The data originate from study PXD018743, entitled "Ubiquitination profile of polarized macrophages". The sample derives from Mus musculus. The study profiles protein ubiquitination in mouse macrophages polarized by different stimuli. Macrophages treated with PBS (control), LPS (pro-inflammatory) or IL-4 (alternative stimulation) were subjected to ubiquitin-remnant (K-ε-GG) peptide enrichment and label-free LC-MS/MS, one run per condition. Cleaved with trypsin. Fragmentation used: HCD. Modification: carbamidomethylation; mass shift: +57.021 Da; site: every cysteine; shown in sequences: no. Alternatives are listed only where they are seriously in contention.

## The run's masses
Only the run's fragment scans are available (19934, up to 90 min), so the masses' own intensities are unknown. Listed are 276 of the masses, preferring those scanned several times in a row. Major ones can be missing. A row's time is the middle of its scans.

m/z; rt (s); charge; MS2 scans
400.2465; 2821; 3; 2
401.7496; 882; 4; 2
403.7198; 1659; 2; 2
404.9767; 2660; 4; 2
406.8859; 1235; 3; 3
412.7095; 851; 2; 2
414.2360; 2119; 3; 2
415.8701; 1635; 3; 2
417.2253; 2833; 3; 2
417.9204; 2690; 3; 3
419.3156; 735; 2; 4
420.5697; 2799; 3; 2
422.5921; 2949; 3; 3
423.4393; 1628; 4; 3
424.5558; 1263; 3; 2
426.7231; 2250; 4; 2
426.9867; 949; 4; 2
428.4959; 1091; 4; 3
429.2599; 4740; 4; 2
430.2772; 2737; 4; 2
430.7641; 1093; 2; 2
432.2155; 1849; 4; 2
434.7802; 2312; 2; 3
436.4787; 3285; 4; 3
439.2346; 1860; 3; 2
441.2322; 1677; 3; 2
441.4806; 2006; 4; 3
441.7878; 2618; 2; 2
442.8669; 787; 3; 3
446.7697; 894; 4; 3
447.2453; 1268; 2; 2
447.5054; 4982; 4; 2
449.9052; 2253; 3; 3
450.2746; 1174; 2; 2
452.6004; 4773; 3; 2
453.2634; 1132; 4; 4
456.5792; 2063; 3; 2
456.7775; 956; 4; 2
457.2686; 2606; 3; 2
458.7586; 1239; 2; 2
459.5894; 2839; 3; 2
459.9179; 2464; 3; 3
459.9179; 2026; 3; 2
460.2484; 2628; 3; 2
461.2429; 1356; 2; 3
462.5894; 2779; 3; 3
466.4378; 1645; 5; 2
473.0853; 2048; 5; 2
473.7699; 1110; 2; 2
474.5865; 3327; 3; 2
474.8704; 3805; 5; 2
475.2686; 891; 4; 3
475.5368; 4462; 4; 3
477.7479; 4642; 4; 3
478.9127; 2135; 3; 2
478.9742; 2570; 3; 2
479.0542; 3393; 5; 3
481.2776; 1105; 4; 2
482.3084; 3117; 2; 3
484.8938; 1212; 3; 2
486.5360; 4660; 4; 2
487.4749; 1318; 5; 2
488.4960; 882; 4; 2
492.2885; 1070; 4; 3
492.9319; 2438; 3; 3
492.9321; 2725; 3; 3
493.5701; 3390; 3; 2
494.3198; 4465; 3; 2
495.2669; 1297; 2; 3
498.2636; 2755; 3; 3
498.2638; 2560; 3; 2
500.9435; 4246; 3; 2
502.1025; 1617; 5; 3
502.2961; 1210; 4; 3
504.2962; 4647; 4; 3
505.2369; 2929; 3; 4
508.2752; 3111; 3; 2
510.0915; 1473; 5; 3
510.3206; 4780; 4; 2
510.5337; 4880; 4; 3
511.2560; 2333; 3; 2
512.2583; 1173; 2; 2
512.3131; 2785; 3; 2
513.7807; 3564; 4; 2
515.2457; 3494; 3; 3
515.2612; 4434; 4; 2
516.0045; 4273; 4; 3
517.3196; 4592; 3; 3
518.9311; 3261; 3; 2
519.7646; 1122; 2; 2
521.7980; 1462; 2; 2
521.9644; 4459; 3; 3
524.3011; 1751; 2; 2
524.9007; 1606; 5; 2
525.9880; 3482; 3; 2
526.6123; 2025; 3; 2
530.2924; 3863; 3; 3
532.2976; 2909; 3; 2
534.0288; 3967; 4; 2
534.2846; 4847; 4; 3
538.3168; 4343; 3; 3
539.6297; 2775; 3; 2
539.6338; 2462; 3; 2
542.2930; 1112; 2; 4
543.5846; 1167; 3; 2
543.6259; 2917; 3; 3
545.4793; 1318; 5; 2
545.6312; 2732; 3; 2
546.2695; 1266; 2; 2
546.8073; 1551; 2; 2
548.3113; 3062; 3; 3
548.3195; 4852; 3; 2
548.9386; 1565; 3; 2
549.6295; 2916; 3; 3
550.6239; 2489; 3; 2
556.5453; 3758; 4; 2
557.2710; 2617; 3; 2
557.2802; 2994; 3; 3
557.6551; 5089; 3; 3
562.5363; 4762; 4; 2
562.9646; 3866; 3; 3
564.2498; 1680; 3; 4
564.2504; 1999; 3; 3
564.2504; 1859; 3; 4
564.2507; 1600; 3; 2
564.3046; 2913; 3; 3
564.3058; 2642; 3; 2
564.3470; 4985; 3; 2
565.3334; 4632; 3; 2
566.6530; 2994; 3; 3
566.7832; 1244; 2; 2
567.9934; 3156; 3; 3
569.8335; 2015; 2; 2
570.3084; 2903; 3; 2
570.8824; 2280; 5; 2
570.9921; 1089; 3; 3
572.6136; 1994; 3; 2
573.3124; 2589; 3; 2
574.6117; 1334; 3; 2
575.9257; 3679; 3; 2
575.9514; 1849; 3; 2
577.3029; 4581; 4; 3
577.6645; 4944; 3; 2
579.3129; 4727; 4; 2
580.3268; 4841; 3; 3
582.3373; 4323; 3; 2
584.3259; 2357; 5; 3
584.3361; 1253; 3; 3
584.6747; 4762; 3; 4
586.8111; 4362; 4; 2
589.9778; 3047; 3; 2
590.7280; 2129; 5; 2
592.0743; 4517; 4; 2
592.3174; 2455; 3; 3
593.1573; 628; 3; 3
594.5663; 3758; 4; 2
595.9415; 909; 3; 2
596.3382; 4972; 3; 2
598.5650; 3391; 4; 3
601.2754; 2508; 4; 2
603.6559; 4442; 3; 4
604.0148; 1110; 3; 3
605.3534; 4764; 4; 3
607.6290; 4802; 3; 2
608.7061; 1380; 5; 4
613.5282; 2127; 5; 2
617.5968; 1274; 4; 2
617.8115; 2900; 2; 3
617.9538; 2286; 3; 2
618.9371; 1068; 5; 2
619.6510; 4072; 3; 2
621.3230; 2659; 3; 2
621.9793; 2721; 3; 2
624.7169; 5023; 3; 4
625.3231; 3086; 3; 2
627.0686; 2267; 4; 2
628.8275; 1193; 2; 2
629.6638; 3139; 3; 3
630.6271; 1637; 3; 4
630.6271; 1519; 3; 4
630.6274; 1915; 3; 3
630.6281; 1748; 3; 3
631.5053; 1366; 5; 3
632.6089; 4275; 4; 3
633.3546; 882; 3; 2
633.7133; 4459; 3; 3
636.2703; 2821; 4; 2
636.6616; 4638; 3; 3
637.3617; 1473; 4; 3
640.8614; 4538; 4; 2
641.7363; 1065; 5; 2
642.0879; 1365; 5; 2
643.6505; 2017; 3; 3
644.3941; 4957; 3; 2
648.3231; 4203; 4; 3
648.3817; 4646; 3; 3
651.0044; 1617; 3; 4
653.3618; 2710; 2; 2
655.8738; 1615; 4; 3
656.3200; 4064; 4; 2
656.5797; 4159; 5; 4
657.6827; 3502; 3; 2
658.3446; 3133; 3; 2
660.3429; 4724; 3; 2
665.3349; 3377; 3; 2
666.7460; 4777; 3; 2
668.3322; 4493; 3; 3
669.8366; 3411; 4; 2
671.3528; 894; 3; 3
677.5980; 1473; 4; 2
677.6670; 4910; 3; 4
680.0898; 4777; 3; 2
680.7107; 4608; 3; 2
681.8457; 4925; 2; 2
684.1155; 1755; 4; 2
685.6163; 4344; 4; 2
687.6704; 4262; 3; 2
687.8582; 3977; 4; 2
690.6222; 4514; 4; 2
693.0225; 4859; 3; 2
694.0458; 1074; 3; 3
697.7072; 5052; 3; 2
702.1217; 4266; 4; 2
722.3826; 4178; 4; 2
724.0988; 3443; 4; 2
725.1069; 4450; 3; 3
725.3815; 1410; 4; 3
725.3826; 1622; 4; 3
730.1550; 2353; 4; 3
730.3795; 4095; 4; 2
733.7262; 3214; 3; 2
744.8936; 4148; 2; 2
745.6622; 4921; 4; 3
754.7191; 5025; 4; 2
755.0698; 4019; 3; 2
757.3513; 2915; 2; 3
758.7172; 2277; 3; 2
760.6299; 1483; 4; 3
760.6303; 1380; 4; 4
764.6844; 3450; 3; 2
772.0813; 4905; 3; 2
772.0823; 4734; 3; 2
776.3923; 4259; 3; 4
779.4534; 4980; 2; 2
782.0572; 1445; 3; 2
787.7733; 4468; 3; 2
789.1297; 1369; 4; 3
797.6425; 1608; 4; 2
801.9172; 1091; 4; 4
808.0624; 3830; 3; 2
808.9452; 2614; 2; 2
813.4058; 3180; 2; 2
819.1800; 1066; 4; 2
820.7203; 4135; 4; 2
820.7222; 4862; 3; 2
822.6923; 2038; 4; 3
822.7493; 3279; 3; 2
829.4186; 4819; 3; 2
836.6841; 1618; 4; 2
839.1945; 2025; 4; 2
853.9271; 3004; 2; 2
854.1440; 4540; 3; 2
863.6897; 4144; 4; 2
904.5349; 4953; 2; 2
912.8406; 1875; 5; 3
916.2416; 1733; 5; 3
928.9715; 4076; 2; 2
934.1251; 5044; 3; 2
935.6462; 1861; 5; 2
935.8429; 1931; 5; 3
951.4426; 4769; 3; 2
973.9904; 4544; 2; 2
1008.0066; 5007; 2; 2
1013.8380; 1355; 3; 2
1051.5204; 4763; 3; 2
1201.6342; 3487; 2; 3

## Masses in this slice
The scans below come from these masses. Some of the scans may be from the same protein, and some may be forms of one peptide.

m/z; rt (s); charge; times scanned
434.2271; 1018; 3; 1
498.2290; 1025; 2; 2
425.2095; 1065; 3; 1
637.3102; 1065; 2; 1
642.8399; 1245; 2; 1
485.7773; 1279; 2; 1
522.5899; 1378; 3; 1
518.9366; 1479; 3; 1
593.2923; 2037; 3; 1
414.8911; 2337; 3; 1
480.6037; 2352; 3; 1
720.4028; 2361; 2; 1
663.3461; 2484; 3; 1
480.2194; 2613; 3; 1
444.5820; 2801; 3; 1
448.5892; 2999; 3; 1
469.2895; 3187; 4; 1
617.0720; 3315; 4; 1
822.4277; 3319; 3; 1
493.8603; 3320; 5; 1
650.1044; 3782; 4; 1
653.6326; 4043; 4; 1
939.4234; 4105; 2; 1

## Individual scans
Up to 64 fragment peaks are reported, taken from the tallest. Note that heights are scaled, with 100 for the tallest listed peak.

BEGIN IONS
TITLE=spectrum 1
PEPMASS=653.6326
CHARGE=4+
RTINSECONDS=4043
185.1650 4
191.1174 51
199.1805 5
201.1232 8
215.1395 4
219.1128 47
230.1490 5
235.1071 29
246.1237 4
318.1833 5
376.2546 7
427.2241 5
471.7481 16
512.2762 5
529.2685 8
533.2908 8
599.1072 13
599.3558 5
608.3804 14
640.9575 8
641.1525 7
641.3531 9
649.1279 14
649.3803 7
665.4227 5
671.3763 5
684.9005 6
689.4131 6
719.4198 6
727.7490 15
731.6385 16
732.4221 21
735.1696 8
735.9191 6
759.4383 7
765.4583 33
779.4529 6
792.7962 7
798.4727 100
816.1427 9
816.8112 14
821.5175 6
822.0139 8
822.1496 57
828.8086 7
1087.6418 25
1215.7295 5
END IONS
Leading candidate: none found

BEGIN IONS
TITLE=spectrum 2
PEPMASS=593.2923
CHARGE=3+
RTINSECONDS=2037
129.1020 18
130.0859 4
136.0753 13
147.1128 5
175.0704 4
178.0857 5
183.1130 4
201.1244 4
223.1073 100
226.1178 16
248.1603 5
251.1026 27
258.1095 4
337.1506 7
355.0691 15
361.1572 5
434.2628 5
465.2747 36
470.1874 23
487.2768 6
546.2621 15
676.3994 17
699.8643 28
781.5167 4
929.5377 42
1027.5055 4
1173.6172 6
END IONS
Leading candidate: SYEPQEDPGVK[GG]SVTK (prob. 99%)
From: Transaldolase (Taldo1, Q93092)
Ion assignments: y1 147.11 | y2 248.16 | y4 434.26 | y5 676.40 | y8 929.54 | y8++ 465.27 | y10 1173.62 | y12++ 699.86 | b2 251.10 | y1-H2O 129.10 | y1-NH3 130.09 | a2 223.11 | int(VT-H2O) 183.11 | int(VT) 201.12 | int(PQ) 226.12 | int(QE) 258.11 | int(PQED) 470.19 | Imm-Y 136.08

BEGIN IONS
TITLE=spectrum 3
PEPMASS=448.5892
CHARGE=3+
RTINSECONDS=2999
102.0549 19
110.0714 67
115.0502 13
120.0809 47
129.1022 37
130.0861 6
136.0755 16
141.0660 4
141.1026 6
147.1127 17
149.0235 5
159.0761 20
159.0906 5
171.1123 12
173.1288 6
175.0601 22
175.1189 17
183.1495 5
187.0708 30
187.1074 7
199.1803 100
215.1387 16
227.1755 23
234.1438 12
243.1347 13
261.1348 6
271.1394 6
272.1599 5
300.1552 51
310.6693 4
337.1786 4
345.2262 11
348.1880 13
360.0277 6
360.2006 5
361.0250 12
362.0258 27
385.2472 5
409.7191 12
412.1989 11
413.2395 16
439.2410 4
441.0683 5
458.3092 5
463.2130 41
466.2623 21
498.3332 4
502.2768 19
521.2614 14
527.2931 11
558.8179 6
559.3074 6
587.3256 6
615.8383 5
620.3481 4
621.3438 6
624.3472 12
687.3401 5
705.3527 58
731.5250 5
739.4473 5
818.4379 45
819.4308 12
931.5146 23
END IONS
Leading candidate: LLGELLK[GG]DNSK (prob. 99%)
From: Transaldolase (Taldo1, Q93092)
Ion assignments: y1 147.11 | y2 234.14 | y3 348.19 | y4 463.21 | y5 705.35 | y6 818.44 | y6++ 409.72 | y7 931.51 | y7++ 466.26 | y10++ 615.84 | b2 227.18 | b4 413.24 | y1-H2O 129.10 | y1-NH3 130.09 | y5-H2O 687.34 | a2 199.18 | a4 385.25 | int(LGE) 300.16 | Imm-E 102.05

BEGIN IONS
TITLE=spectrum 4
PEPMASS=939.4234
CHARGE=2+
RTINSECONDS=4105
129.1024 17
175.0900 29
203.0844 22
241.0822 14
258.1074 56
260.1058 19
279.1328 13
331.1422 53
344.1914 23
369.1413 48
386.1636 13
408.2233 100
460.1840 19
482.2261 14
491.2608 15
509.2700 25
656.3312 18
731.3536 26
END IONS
Leading candidate: AMQEQLENYDFTK[GG]F (prob. 90%)
From: EH domain-containing protein 4 (Ehd4, Q9EQP2)
Ion assignments: y2 408.22 | y3 509.27 | y4 656.33 | b2 203.08 | b3 331.14 | b4 460.18 | y3-H2O 491.26 | a2 175.09 | int(QE) 258.11 | int(MQ) 260.11 | int(TK[GG]) 344.19 | int(QEQ) 386.16

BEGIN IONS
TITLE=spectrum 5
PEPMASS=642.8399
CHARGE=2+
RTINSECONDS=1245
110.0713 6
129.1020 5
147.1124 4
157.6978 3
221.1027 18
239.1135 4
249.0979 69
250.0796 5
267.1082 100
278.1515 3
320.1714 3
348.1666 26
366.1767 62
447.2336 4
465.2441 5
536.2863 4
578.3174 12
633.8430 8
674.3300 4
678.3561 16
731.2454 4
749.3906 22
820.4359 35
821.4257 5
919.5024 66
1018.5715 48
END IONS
Leading candidate: EHVVAASK[GG]AMK (prob. 99%)
From: Eukaryotic translation initiation factor 3 subunit C (Eif3c, Q8R1B4)
Ion assignments: y1 147.11 | y2 278.15 | y5 678.36 | y6 749.39 | y7 820.44 | y8 919.50 | y9 1018.57 | y10++ 578.32 | b2 267.11 | b3 366.18 | b4 465.24 | b5 536.29 | y1-H2O 129.10 | b2-H2O 249.10 | b3-H2O 348.17 | b4-H2O 447.23 | a2 239.11 | Imm-H 110.07

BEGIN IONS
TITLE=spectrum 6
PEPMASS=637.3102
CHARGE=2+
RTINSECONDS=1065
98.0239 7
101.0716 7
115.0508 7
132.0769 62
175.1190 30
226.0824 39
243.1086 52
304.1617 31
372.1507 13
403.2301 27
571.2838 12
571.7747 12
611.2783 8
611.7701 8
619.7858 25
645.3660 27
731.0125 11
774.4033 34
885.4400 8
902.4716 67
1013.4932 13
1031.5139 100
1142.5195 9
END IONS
Leading candidate: NQEQEK[GG]VER (prob. 99%)
From: Eukaryotic translation initiation factor 3 subunit C (Eif3c, Q8R1B4)
Ion assignments: y1 175.12 | y2 304.16 | y3 403.23 | y4 645.37 | y5 774.40 | y6 902.47 | y7 1031.51 | b2 243.11 | b3 372.15 | y6-NH3 885.44 | y7-H2O 1013.49 | y8-H2O++ 571.28 | y8-NH3++ 571.77 | b2-NH3 226.08 | Imm-Q 101.07

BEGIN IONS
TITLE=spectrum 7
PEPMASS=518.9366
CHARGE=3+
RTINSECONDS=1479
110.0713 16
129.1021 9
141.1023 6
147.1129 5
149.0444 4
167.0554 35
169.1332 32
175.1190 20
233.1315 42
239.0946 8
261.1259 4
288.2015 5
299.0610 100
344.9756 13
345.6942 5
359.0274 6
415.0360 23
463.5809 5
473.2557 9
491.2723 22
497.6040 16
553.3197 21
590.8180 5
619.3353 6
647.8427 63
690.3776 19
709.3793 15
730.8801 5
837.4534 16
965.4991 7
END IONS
Leading candidate: M[Oxidation]ISK[GG]QFHHQLR (prob. 99%)
From: Eukaryotic translation initiation factor 3 subunit C (Eif3c, Q8R1B4)
Ion assignments: y1 175.12 | y2 288.20 | y4 553.32 | y5 690.38 | y5++ 345.69 | y6 837.45 | y7 965.50 | y9++ 647.84 | b2 261.13 | a2 233.13 | prec-CH4SO+++ 497.60 | Imm-H 110.07

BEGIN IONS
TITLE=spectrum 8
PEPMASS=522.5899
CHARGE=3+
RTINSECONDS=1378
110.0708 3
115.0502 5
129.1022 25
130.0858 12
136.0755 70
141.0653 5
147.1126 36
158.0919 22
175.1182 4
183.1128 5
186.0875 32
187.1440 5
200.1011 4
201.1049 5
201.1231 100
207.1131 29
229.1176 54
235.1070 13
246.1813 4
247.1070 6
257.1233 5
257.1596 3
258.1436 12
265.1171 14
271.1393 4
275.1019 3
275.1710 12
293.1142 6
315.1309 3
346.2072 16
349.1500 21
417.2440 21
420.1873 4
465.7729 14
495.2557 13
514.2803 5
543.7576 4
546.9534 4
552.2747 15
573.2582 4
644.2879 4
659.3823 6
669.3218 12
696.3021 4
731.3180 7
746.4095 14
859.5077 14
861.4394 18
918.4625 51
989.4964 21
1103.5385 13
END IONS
Leading candidate: VEYANAGDSK[GG]AAQK (prob. 99%)
From: Serine/threonine-protein kinase Kist (Uhmk1, P97343)
Ion assignments: y1 147.11 | y2 275.17 | y3 346.21 | y4 417.24 | y5 659.38 | y6 746.41 | y7 861.44 | y8 918.46 | y9 989.50 | y9++ 495.26 | y10 1103.54 | y10++ 552.27 | y12++ 669.32 | b2 229.12 | y1-H2O 129.10 | y1-NH3 130.09 | y2-H2O 257.16 | y2-NH3 258.14 | y10-NH3++ 543.76 | a2 201.12 | int(AN-CO) 158.09 | int(AN) 186.09 | int(AQ) 200.10 | int(YA-CO) 207.11 | int(YA) 235.11 | int(ANA) 257.12 | int(EY-CO) 265.12 | int(AAQ) 271.14 | int(EY-H2O) 275.10 | int(EY) 293.11 | int(YAN) 349.15 | int(YANA) 420.19 | Imm-Y 136.08

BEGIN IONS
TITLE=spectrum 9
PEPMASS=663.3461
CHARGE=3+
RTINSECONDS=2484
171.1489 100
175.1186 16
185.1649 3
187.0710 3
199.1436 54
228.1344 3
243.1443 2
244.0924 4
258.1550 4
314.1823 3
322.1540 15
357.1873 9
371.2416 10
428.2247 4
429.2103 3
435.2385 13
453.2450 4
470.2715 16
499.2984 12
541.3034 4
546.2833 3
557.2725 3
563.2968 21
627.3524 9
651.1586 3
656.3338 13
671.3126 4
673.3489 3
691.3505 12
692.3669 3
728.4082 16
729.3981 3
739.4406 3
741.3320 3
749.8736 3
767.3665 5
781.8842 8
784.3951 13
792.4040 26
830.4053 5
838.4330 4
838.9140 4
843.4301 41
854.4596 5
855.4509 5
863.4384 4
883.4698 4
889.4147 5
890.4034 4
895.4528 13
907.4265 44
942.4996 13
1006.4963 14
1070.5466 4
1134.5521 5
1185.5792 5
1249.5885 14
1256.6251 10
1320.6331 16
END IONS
Leading candidate: VVLNK[GG]ADQVDTQQLM[Oxidation]R (prob. 99%)
From: EH domain-containing protein 4 (Ehd4, Q9EQP2)
Ion assignments: y1 175.12 | y2 322.15 | y3 435.24 | y4 563.30 | y5 691.35 | y6 792.40 | y7 907.43 | y8 1006.50 | y9 1134.55 | y10 1249.59 | y11 1320.63 | y12++ 781.88 | y13++ 838.91 | y14++ 895.45 | b2 199.14 | b6 739.44 | b7 854.46 | b9++ 541.30 | y2-CH4SO 258.16 | y3-CH4SO 371.24 | y4-CH4SO 499.30 | y5-CH4SO 627.35 | y6-CH4SO 728.41 | y7-CH4SO 843.43 | y7-H2O 889.41 | y7-NH3 890.40 | y8-CH4SO 942.50 | y10-CH4SO 1185.58 | y11-CH4SO 1256.63 | y13-NH3++ 830.41 | a2 171.15 | int(AD) 187.07 | int(LN) 228.13 | int(DQ) 244.09 | int(K[GG]A) 314.18 | int(NK[GG]) 357.19 | int(NK[GG]A) 428.22 | int(K[GG]AD) 429.21 | int(LNK[GG]) 470.27

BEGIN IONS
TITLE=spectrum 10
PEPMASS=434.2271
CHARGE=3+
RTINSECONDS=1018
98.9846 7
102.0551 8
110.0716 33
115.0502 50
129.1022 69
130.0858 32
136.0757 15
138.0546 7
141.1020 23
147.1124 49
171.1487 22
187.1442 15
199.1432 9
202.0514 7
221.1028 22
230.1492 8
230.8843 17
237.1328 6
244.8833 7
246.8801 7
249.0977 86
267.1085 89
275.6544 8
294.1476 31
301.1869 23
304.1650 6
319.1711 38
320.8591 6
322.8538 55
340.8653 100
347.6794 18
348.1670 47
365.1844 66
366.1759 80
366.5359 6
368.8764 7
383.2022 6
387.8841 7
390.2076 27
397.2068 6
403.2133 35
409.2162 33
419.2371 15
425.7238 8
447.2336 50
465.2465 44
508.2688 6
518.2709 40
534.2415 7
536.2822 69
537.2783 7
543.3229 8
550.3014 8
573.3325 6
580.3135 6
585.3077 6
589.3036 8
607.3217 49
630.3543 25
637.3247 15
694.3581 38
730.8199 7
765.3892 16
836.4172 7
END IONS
Compared with scan 5, the neutral mass is about 15.99 Da heavier. Recurring here: that scan's b2, b3, b4, b5 and y1. Moved by the same mass: that scan's y2 to 294.15, y6 to 765.39, y7 to 836.42.
Leading candidate: EHVVAASK[GG]AM[Oxidation]K (prob. 99%)
From: Eukaryotic translation initiation factor 3 subunit C (Eif3c, Q8R1B4)
Ion assignments: y1 147.11 | y2 294.15 | y3 365.18 | y6 765.39 | y6++ 383.20 | y7 836.42 | b2 267.11 | b3 366.18 | b4 465.25 | b5 536.28 | b6 607.32 | b6++ 304.17 | b7 694.36 | b7++ 347.68 | y1-H2O 129.10 | y1-NH3 130.09 | y2-CH4SO 230.15 | y3-CH4SO 301.19 | y4-CH4SO 543.32 | y5-CH4SO 630.35 | b2-H2O 249.10 | b3-H2O 348.17 | b4-H2O 447.23 | b5-H2O 518.27 | b6-H2O 589.30 | a1 102.06 | int(VV-CO) 171.15 | int(VV) 199.14 | int(HV) 237.13 | Imm-H 110.07

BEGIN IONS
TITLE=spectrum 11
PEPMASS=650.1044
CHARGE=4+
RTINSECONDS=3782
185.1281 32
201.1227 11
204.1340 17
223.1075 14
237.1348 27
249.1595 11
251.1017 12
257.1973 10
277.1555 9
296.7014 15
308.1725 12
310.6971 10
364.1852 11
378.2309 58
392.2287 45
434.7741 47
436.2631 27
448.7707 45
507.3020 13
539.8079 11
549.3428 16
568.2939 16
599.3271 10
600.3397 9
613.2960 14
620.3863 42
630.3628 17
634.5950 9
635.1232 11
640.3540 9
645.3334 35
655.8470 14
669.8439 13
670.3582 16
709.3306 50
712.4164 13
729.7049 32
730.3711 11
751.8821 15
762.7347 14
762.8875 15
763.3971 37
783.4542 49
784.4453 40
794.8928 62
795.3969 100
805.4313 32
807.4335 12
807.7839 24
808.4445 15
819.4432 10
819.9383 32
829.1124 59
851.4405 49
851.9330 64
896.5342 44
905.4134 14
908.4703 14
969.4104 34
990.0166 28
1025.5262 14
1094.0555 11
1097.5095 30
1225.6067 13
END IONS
Leading candidate: LAKVHAYIISYLKKEMPNM[Oxidation]FGK (prob. 98%)
From: EH domain-containing protein 4 (Ehd4, Q9EQP2)
Ion assignments: y2 204.13 | y6 709.33 | y8 969.41 | y9 1097.51 | y10 1225.61 | y11++ 669.84 | y13++ 794.89 | y14++ 851.44 | b2 185.13 | b5 549.34 | b6 620.39 | b6++ 310.70 | b7 783.45 | b7++ 392.23 | b8 896.53 | b8++ 448.77 | b11++ 630.36 | y6-CH4SO 645.33 | y8-CH4SO 905.41 | y14-CH4SO++ 819.44 | int(VHA) 308.17 | int(ISY) 364.19 | int(AKVH) 436.26 | y13++ isotope 795.40

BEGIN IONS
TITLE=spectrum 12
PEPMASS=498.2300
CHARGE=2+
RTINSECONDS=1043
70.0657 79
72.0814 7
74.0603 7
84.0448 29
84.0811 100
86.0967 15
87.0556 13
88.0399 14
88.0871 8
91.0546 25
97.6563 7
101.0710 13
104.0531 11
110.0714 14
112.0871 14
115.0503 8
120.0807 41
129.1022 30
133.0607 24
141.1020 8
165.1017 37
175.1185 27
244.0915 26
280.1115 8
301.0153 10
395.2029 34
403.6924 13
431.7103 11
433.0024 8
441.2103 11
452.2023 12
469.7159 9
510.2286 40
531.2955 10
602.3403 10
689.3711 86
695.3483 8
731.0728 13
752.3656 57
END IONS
Leading candidate: DQK[GG]DGYR (prob. 80%); alternatively anything else (prob. 20%)
From: Eukaryotic translation initiation factor 3 subunit C (Eif3c, Q8R1B4), if the peptide is right
Ion assignments: y1 175.12 | y3 395.20 | y4 510.23 | y5 752.37 | b2 244.09 | y6-H2O++ 431.71 | a1 88.04 | Imm-Q-NH3 84.04 | Imm-Q 101.07 | Imm-R-NH3 112.09

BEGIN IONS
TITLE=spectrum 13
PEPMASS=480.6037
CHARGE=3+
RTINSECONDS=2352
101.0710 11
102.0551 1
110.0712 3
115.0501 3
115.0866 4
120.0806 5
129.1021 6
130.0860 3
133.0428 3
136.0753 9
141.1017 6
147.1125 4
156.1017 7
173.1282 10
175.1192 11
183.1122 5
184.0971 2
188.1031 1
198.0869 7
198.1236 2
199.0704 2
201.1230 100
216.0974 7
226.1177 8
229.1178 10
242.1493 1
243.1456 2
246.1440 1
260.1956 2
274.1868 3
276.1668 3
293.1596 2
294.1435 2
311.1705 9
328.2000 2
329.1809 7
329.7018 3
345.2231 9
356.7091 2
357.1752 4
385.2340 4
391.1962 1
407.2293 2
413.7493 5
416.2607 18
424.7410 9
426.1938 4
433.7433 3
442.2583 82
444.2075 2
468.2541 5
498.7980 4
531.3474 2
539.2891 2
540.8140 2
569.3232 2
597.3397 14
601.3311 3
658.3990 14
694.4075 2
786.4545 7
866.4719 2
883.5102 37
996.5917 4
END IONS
Leading candidate: DIQSLPQK[GG]AAVR (prob. 99%)
From: EH domain-containing protein 4 (Ehd4, Q9EQP2)
Ion assignments: y1 175.12 | y2 274.19 | y3 345.22 | y4 416.26 | y5 658.40 | y5++ 329.70 | y6 786.45 | y7 883.51 | y7++ 442.26 | y8 996.59 | y8++ 498.80 | b2 229.12 | b3 357.18 | b4 444.21 | y3-NH3 328.20 | y7-NH3++ 433.74 | y10-H2O++ 597.34 | b4-H2O 426.19 | a2 201.12 | a3 329.18 | int(QS-CO) 188.10 | int(QS-H2O) 198.09 | int(PQ-CO) 198.12 | int(QS) 216.10 | int(PQ) 226.12 | int(IQ) 242.15 | int(PQK[GG]) 468.25 | int(PQK[GG]A) 539.29 | Imm-Q 101.07

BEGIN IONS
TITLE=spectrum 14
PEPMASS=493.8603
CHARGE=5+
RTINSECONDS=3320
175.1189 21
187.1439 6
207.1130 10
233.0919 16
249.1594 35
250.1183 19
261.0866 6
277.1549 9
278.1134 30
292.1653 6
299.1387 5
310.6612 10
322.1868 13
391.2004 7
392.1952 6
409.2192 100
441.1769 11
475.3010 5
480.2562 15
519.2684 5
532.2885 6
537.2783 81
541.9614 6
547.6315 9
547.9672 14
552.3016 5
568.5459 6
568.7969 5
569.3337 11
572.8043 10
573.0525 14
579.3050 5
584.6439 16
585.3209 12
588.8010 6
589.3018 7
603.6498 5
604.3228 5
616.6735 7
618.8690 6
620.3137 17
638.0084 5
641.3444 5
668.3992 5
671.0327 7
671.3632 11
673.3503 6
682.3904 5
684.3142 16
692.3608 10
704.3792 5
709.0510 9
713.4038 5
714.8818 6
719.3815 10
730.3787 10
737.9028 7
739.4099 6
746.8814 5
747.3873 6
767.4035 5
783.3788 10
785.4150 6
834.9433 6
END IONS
Leading candidate: IYNYYKKFGYKTIVM[Oxidation]GASFR (prob. 99%)
From: Transaldolase (Taldo1, Q93092)
Ion assignments: y1 175.12 | y2 322.19 | y3 409.22 | y4 480.26 | y5 537.28 | y6 684.31 | y7 783.38 | y7++ 392.20 | y12++ 673.35 | y13++ 746.88 | y16+++ 638.01 | y17+++ 692.36 | y18+++ 730.38 | b2 277.15 | b3 391.20 | b9++ 589.30 | b12++ 785.42 | y5-H2O 519.27 | y6-CH4SO 620.31 | y7-CH4SO 719.38 | y13-CH4SO++ 714.88 | a2 249.16 | int(YN-CO) 250.12 | int(YN) 278.11 | int(YK) 292.17 | int(YNY) 441.18 | y13++ isotope 747.39

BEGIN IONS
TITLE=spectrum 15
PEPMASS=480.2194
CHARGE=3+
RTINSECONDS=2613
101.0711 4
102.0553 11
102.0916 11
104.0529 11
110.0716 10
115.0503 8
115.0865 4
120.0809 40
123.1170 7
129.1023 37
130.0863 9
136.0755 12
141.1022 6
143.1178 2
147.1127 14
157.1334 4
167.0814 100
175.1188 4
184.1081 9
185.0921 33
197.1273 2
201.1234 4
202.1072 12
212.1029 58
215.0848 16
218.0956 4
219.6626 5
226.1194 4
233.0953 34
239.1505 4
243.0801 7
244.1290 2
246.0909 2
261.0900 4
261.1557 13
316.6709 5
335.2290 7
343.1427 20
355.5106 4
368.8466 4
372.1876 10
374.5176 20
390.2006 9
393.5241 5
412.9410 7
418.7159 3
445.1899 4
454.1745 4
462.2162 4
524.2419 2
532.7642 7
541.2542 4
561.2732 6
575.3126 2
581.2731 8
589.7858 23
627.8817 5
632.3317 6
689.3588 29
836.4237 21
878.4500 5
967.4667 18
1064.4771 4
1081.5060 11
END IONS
Leading candidate: EMPNMFGK[GG]ENK (prob. 99%)
From: EH domain-containing protein 4 (Ehd4, Q9EQP2)
Ion assignments: y1 147.11 | y2 261.16 | y3 390.20 | y4 632.33 | y4++ 316.67 | y5 689.36 | y6 836.42 | y6++ 418.72 | y7 967.47 | y8 1081.51 | y8++ 541.25 | y9++ 589.79 | y9+++ 393.52 | b2 261.09 | y1-H2O 129.10 | y1-NH3 130.09 | y2-NH3 244.13 | y3-H2O 372.19 | y8-NH3 1064.48 | y9-NH3++ 581.27 | b2-H2O 243.08 | b4-H2O 454.17 | a1 102.06 | a2 233.10 | int(MPN) 343.14 | Imm-M 104.05 | Imm-F 120.08

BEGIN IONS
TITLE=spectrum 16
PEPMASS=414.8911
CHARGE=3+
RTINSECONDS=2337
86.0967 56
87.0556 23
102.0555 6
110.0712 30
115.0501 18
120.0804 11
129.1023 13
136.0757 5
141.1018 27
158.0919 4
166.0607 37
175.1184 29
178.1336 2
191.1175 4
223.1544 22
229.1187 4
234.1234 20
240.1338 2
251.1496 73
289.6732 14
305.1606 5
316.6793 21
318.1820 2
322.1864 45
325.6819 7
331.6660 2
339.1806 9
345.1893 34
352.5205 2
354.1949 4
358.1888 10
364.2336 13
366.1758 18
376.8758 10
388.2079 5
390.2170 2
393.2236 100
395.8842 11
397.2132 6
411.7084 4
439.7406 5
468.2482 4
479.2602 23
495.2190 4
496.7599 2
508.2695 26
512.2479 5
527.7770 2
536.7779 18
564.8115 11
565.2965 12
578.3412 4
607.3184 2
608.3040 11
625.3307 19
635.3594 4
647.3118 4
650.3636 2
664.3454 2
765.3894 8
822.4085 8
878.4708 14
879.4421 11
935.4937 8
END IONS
Leading candidate: IHLDEK[GG]AFR (prob. 99%)
From: Transaldolase (Taldo1, Q93092)
Ion assignments: y1 175.12 | y2 322.19 | y3 393.22 | y4 635.36 | y4++ 318.18 | y7++ 496.76 | b2 251.15 | b3 364.23 | b4 479.26 | b4++ 240.13 | b5 608.30 | y1-NH3 158.09 | y2-NH3 305.16 | a2 223.15 | int(LD) 229.12 | int(HLD) 366.18 | int(HLDE) 495.22 | Imm-L/I 86.10 | Imm-E 102.06 | Imm-H 110.07 | Imm-F 120.08

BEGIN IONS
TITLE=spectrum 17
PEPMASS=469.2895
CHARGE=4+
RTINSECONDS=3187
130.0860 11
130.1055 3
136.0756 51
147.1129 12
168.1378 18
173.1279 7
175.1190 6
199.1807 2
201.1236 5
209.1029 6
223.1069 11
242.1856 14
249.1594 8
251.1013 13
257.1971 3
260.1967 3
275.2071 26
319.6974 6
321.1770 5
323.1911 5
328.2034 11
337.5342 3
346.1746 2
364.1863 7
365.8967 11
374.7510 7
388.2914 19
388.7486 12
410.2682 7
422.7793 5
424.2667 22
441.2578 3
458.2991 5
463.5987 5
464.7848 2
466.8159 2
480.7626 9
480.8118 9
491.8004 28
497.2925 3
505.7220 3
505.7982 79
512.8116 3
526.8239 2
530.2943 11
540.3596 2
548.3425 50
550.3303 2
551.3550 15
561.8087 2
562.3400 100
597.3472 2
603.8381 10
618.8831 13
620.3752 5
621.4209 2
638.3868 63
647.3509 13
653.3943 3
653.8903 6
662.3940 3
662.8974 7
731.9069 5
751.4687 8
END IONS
Leading candidate: ARLAKVHAYIISYLKK (prob. 99%)
From: EH domain-containing protein 4 (Ehd4, Q9EQP2)
Ion assignments: y1 147.11 | y2 275.21 | y3 388.29 | y4 551.36 | y5 638.39 | y5++ 319.70 | y6 751.47 | b5 540.36 | b7++ 388.75 | b8++ 424.27 | b9++ 505.80 | b9+++ 337.53 | b10++ 562.34 | b11++ 618.88 | b12++ 662.39 | y1-NH3 130.09 | y2-H2O 257.20 | y5-H2O 620.38 | b6-H2O 621.42 | b12-H2O++ 653.39 | b12-NH3++ 653.89 | prec-H2O++++ 464.78 | int(IS-CO) 173.13 | int(IS) 201.12 | int(HA) 209.10 | int(SY-CO) 223.11 | int(LK) 242.19 | int(SY) 251.10 | int(ISY-H2O) 346.17 | int(ISY) 364.19 | Imm-Y 136.08

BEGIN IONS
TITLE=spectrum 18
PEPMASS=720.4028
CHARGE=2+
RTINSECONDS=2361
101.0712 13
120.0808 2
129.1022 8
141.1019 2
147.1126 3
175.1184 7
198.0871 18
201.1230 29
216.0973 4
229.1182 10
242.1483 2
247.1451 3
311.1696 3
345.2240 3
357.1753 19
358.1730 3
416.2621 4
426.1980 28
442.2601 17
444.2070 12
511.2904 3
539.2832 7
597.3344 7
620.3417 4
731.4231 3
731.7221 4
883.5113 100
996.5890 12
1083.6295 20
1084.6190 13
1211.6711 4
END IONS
Same neutral mass as scan 13, at another charge and at about the same time. Recurring here: that scan's b3, b4, y1, y3, y4, y7, y7++ and y8.
Leading candidate: DIQSLPQK[GG]AAVR (prob. 99%)
From: EH domain-containing protein 4 (Ehd4, Q9EQP2)
Ion assignments: y1 175.12 | y3 345.22 | y4 416.26 | y7 883.51 | y7++ 442.26 | y8 996.59 | y9 1083.63 | y10 1211.67 | b2 229.12 | b3 357.18 | b4 444.21 | y10-H2O++ 597.33 | b4-H2O 426.20 | b5-H2O 539.28 | a2 201.12 | int(QS-H2O) 198.09 | int(QS) 216.10 | int(IQ) 242.15 | Imm-Q 101.07

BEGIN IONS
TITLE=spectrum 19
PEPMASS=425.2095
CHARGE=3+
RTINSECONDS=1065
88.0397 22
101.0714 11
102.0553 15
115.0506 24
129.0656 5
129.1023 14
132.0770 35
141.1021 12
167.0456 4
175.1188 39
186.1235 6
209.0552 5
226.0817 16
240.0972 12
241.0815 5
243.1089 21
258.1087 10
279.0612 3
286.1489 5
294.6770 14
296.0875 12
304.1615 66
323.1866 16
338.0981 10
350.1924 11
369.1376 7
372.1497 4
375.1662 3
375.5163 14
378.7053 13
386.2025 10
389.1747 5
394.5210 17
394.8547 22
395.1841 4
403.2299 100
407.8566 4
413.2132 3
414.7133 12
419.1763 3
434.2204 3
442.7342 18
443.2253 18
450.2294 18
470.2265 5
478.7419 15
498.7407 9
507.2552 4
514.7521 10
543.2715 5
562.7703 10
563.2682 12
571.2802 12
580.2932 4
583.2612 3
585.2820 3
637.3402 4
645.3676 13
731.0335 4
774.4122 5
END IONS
Same neutral mass as scan 6, in a different charge state and at about the same time. Shared peaks include scan 6's b2, b3, y1, y2, y3, y4 and y5.
Leading candidate: NQEQEK[GG]VER (prob. 99%)
From: Eukaryotic translation initiation factor 3 subunit C (Eif3c, Q8R1B4)
Ion assignments: y1 175.12 | y2 304.16 | y3 403.23 | y4 645.37 | y4++ 323.19 | y5 774.41 | y8++ 580.29 | b2 243.11 | b3 372.15 | y2-H2O 286.15 | y3-NH3 386.20 | y5-H2O++ 378.71 | y6-H2O++ 442.73 | y6-NH3++ 443.23 | y7-H2O++ 507.26 | y8-H2O++ 571.28 | b2-NH3 226.08 | int(QE-H2O) 240.10 | int(QE) 258.11 | Imm-Q 101.07 | Imm-E 102.06

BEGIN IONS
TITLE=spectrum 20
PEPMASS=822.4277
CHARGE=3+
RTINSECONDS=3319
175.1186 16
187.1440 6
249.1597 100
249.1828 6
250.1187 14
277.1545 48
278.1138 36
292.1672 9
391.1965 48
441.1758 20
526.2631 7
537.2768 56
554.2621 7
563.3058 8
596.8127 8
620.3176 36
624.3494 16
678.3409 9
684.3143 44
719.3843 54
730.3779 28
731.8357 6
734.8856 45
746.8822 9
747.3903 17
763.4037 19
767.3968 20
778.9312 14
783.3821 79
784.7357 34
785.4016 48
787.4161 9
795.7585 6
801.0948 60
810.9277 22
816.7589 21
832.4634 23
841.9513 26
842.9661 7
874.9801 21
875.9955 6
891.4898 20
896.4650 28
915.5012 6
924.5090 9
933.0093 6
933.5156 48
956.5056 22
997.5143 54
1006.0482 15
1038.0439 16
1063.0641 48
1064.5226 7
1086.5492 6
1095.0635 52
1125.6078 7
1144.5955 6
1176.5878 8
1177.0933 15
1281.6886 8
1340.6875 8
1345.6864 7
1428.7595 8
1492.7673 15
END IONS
Same neutral mass as scan 14, in a different charge state and at about the same time. Shared peaks include that scan's b3, b12++, y1, y5, y6, y7, y13++ and y18+++.
Leading candidate: IYNYYKKFGYKTIVM[Oxidation]GASFR (prob. 99%)
From: Transaldolase (Taldo1, Q93092)
Ion assignments: y1 175.12 | y5 537.28 | y6 684.31 | y7 783.38 | y8 896.47 | y9 997.51 | y10 1125.61 | y10++ 563.31 | y12 1345.69 | y13 1492.77 | y13++ 746.88 | y14++ 810.93 | y15++ 874.98 | y16++ 956.51 | y17++ 1038.04 | y18++ 1095.06 | y18+++ 730.38 | y19++ 1176.59 | y19+++ 784.74 | b2 277.15 | b3 391.20 | b4 554.26 | b11++ 734.89 | b12++ 785.40 | b13++ 841.95 | b14++ 891.49 | y6-CH4SO 620.32 | y7-CH4SO 719.38 | y8-CH4SO 832.46 | y9-CH4SO 933.52 | y12-CH4SO 1281.69 | y13-CH4SO 1428.76 | y14-CH4SO++ 778.93 | y16-CH4SO++ 924.51 | y17-CH4SO++ 1006.05 | y18-CH4SO++ 1063.06 | y18-NH3++ 1086.55 | y19-CH4SO++ 1144.60 | a2 249.16 | a4 526.26 | prec-CH4SO+++ 801.09 | prec-NH3+++ 816.76 | int(YN-CO) 250.12 | int(YN) 278.11 | int(YK) 292.17 | int(YNY) 441.18 | y19++ isotope 1177.09

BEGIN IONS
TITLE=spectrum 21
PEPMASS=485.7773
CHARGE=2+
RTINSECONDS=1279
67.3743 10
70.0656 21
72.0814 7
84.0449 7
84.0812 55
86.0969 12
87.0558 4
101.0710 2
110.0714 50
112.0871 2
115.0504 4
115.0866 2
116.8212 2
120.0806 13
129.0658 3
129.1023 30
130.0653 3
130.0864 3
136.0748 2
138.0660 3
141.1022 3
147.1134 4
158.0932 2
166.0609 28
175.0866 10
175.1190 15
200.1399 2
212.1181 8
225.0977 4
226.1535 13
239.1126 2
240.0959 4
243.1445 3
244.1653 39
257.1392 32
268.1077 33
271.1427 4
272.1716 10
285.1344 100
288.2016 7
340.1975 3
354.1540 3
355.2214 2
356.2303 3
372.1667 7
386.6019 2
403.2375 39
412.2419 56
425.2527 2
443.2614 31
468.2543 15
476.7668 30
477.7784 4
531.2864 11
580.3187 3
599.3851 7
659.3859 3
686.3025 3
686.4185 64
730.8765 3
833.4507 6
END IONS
Leading candidate: FHSLK[GG]PK (prob. 95%)
From: EH domain-containing protein 4 (Ehd4, Q9EQP2) (or a close relative)
Ion assignments: y1 147.11 | y2 244.17 | y4 599.39 | y5 686.42 | y6++ 412.24 | b2 285.13 | b3 372.17 | y1-H2O 129.10 | y1-NH3 130.09 | y2-H2O 226.15 | y6-H2O++ 403.24 | b3-H2O 354.15 | a2 257.14 | prec-H2O++ 476.77 | int(HS) 225.10 | int(K[GG]P) 340.20 | int(LK[GG]) 356.23 | int(SLK[GG]-H2O) 425.25 | int(SLK[GG]) 443.26 | int(HSLK[GG]) 580.32 | Imm-P 70.07 | Imm-K-NH3 84.08 | Imm-L/I 86.10 | Imm-H 110.07 | Imm-F 120.08

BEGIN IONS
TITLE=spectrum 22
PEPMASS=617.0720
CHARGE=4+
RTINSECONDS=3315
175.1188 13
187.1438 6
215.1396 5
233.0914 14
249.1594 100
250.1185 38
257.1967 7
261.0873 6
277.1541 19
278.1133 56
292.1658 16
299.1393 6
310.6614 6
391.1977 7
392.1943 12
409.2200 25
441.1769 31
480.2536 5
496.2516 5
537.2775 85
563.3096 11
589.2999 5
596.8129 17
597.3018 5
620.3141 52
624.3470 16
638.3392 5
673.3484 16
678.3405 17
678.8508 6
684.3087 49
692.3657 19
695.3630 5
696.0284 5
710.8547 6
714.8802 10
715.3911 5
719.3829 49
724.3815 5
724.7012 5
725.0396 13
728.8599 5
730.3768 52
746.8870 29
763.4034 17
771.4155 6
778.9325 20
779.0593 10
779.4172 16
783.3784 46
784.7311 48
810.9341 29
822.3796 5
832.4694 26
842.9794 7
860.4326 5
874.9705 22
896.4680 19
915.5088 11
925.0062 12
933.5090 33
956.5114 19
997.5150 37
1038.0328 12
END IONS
The same neutral mass as scan 20, in a different charge state and at about the same time. Shared peaks include that scan's y10++, y13++, y14++, y15++, y16++, y17++, y18+++ and y19+++.
Leading candidate: IYNYYKKFGYKTIVM[Oxidation]GASFR (prob. 99%)
From: Transaldolase (Taldo1, Q93092)
Ion assignments: y1 175.12 | y3 409.22 | y4 480.25 | y5 537.28 | y6 684.31 | y7 783.38 | y7++ 392.19 | y8 896.47 | y9 997.52 | y10++ 563.31 | y12++ 673.35 | y13++ 746.89 | y14++ 810.93 | y15++ 874.97 | y16++ 956.51 | y17++ 1038.03 | y17+++ 692.37 | y18+++ 730.38 | y19+++ 784.73 | b2 277.15 | b3 391.20 | b9++ 589.30 | y6-CH4SO 620.31 | y7-CH4SO 719.38 | y8-CH4SO 832.47 | y9-CH4SO 933.51 | y13-CH4SO++ 714.88 | y14-CH4SO++ 778.93 | y15-CH4SO++ 842.98 | a2 249.16 | int(TI-CO) 187.14 | int(TI) 215.14 | int(YN-CO) 250.12 | int(KK) 257.20 | int(YN) 278.11 | int(YK) 292.17 | int(YNY) 441.18 | int(KFGY) 496.25

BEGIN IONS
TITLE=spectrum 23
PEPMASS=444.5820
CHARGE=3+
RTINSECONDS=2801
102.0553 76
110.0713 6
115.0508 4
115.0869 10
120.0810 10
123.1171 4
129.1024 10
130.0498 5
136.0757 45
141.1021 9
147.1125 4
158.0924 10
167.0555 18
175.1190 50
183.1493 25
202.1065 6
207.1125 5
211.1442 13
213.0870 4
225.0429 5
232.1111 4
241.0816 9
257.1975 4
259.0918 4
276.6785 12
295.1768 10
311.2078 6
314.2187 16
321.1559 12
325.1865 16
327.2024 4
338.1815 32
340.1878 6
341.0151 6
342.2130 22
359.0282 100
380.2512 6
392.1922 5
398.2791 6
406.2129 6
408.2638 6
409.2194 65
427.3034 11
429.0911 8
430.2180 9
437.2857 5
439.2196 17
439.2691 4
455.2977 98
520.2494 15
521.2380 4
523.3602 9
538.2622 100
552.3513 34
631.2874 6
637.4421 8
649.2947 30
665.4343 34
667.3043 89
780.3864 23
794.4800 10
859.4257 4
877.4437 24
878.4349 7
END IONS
Leading candidate: K[GG]VLPLEEAYR (prob. 99%)
From: EH domain-containing protein 4 (Ehd4, Q9EQP2)
Ion assignments: y1 175.12 | y2 338.18 | y3 409.22 | y4 538.26 | y5 667.30 | y6 780.39 | y7 877.44 | y7++ 439.22 | b2 342.21 | b3 455.30 | b4 552.35 | b4++ 276.68 | b5 665.43 | b6 794.48 | y1-NH3 158.09 | y2-NH3 321.16 | y3-NH3 392.19 | y4-H2O 520.25 | y4-NH3 521.24 | y5-H2O 649.29 | y7-H2O 859.43 | y7-H2O++ 430.22 | b2-NH3 325.19 | b3-H2O 437.29 | a2 314.22 | a3 427.30 | a5 637.44 | int(LP-CO) 183.15 | int(LP) 211.14 | int(EE-H2O) 241.08 | int(EE) 259.09 | int(PLE) 340.19 | Imm-E 102.06 | Imm-Y 136.08

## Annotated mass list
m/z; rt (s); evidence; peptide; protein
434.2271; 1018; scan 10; EHVVAASK[GG]AM[Oxidation]K; Eif3c
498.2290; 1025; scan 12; DQK[GG]DGYR (uncertain); Eif3c, if the peptide is right
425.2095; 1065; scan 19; NQEQEK[GG]VER; Eif3c
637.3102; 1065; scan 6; NQEQEK[GG]VER; Eif3c
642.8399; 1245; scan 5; EHVVAASK[GG]AMK; Eif3c
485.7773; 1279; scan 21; FHSLK[GG]PK; Ehd4 (or a close relative)
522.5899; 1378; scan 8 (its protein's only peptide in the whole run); VEYANAGDSK[GG]AAQK; Uhmk1 (rests on one peptide)
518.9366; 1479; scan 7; M[Oxidation]ISK[GG]QFHHQLR; Eif3c
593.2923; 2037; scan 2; SYEPQEDPGVK[GG]SVTK; Taldo1
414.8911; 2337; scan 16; IHLDEK[GG]AFR; Taldo1
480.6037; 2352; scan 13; DIQSLPQK[GG]AAVR; Ehd4
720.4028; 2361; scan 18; DIQSLPQK[GG]AAVR; Ehd4
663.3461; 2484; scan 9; VVLNK[GG]ADQVDTQQLM[Oxidation]R; Ehd4
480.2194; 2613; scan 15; EMPNMFGK[GG]ENK; Ehd4
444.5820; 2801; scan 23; K[GG]VLPLEEAYR; Ehd4
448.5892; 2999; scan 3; LLGELLK[GG]DNSK; Taldo1
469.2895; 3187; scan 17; ARLAKVHAYIISYLKK; Ehd4
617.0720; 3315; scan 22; IYNYYKKFGYKTIVM[Oxidation]GASFR; Taldo1
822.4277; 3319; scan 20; IYNYYKKFGYKTIVM[Oxidation]GASFR; Taldo1
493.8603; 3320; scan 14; IYNYYKKFGYKTIVM[Oxidation]GASFR; Taldo1
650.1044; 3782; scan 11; LAKVHAYIISYLKKEMPNM[Oxidation]FGK; Ehd4
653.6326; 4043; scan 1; unknown; -
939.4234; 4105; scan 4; AMQEQLENYDFTK[GG]F; Ehd4

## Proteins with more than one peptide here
- Scans 2, 3, 14, 16, 20 and 22: 4 peptides of Transaldolase (Taldo1, Q93092). These scans cover residues 205-239, 259-269 and 287-295 of its 337 residues.
- Scans 4, 9, 11, 13, 15, 17, 18, 21 and 23: 8 peptides of EH domain-containing protein 4 (Ehd4, Q9EQP2). These scans cover residues 35-44, 219-234, 284-295, 304-330 and 361-380 of its 541 residues. 1 of the peptides could also come from a close relative.
- Scans 5, 6, 7, 10 and 19: 3 peptides of Eukaryotic translation initiation factor 3 subunit C (Eif3c, Q8R1B4). These scans cover residues 657-665, 707-717 and 733-743 of its 911 residues. Scan 12 may belong here too.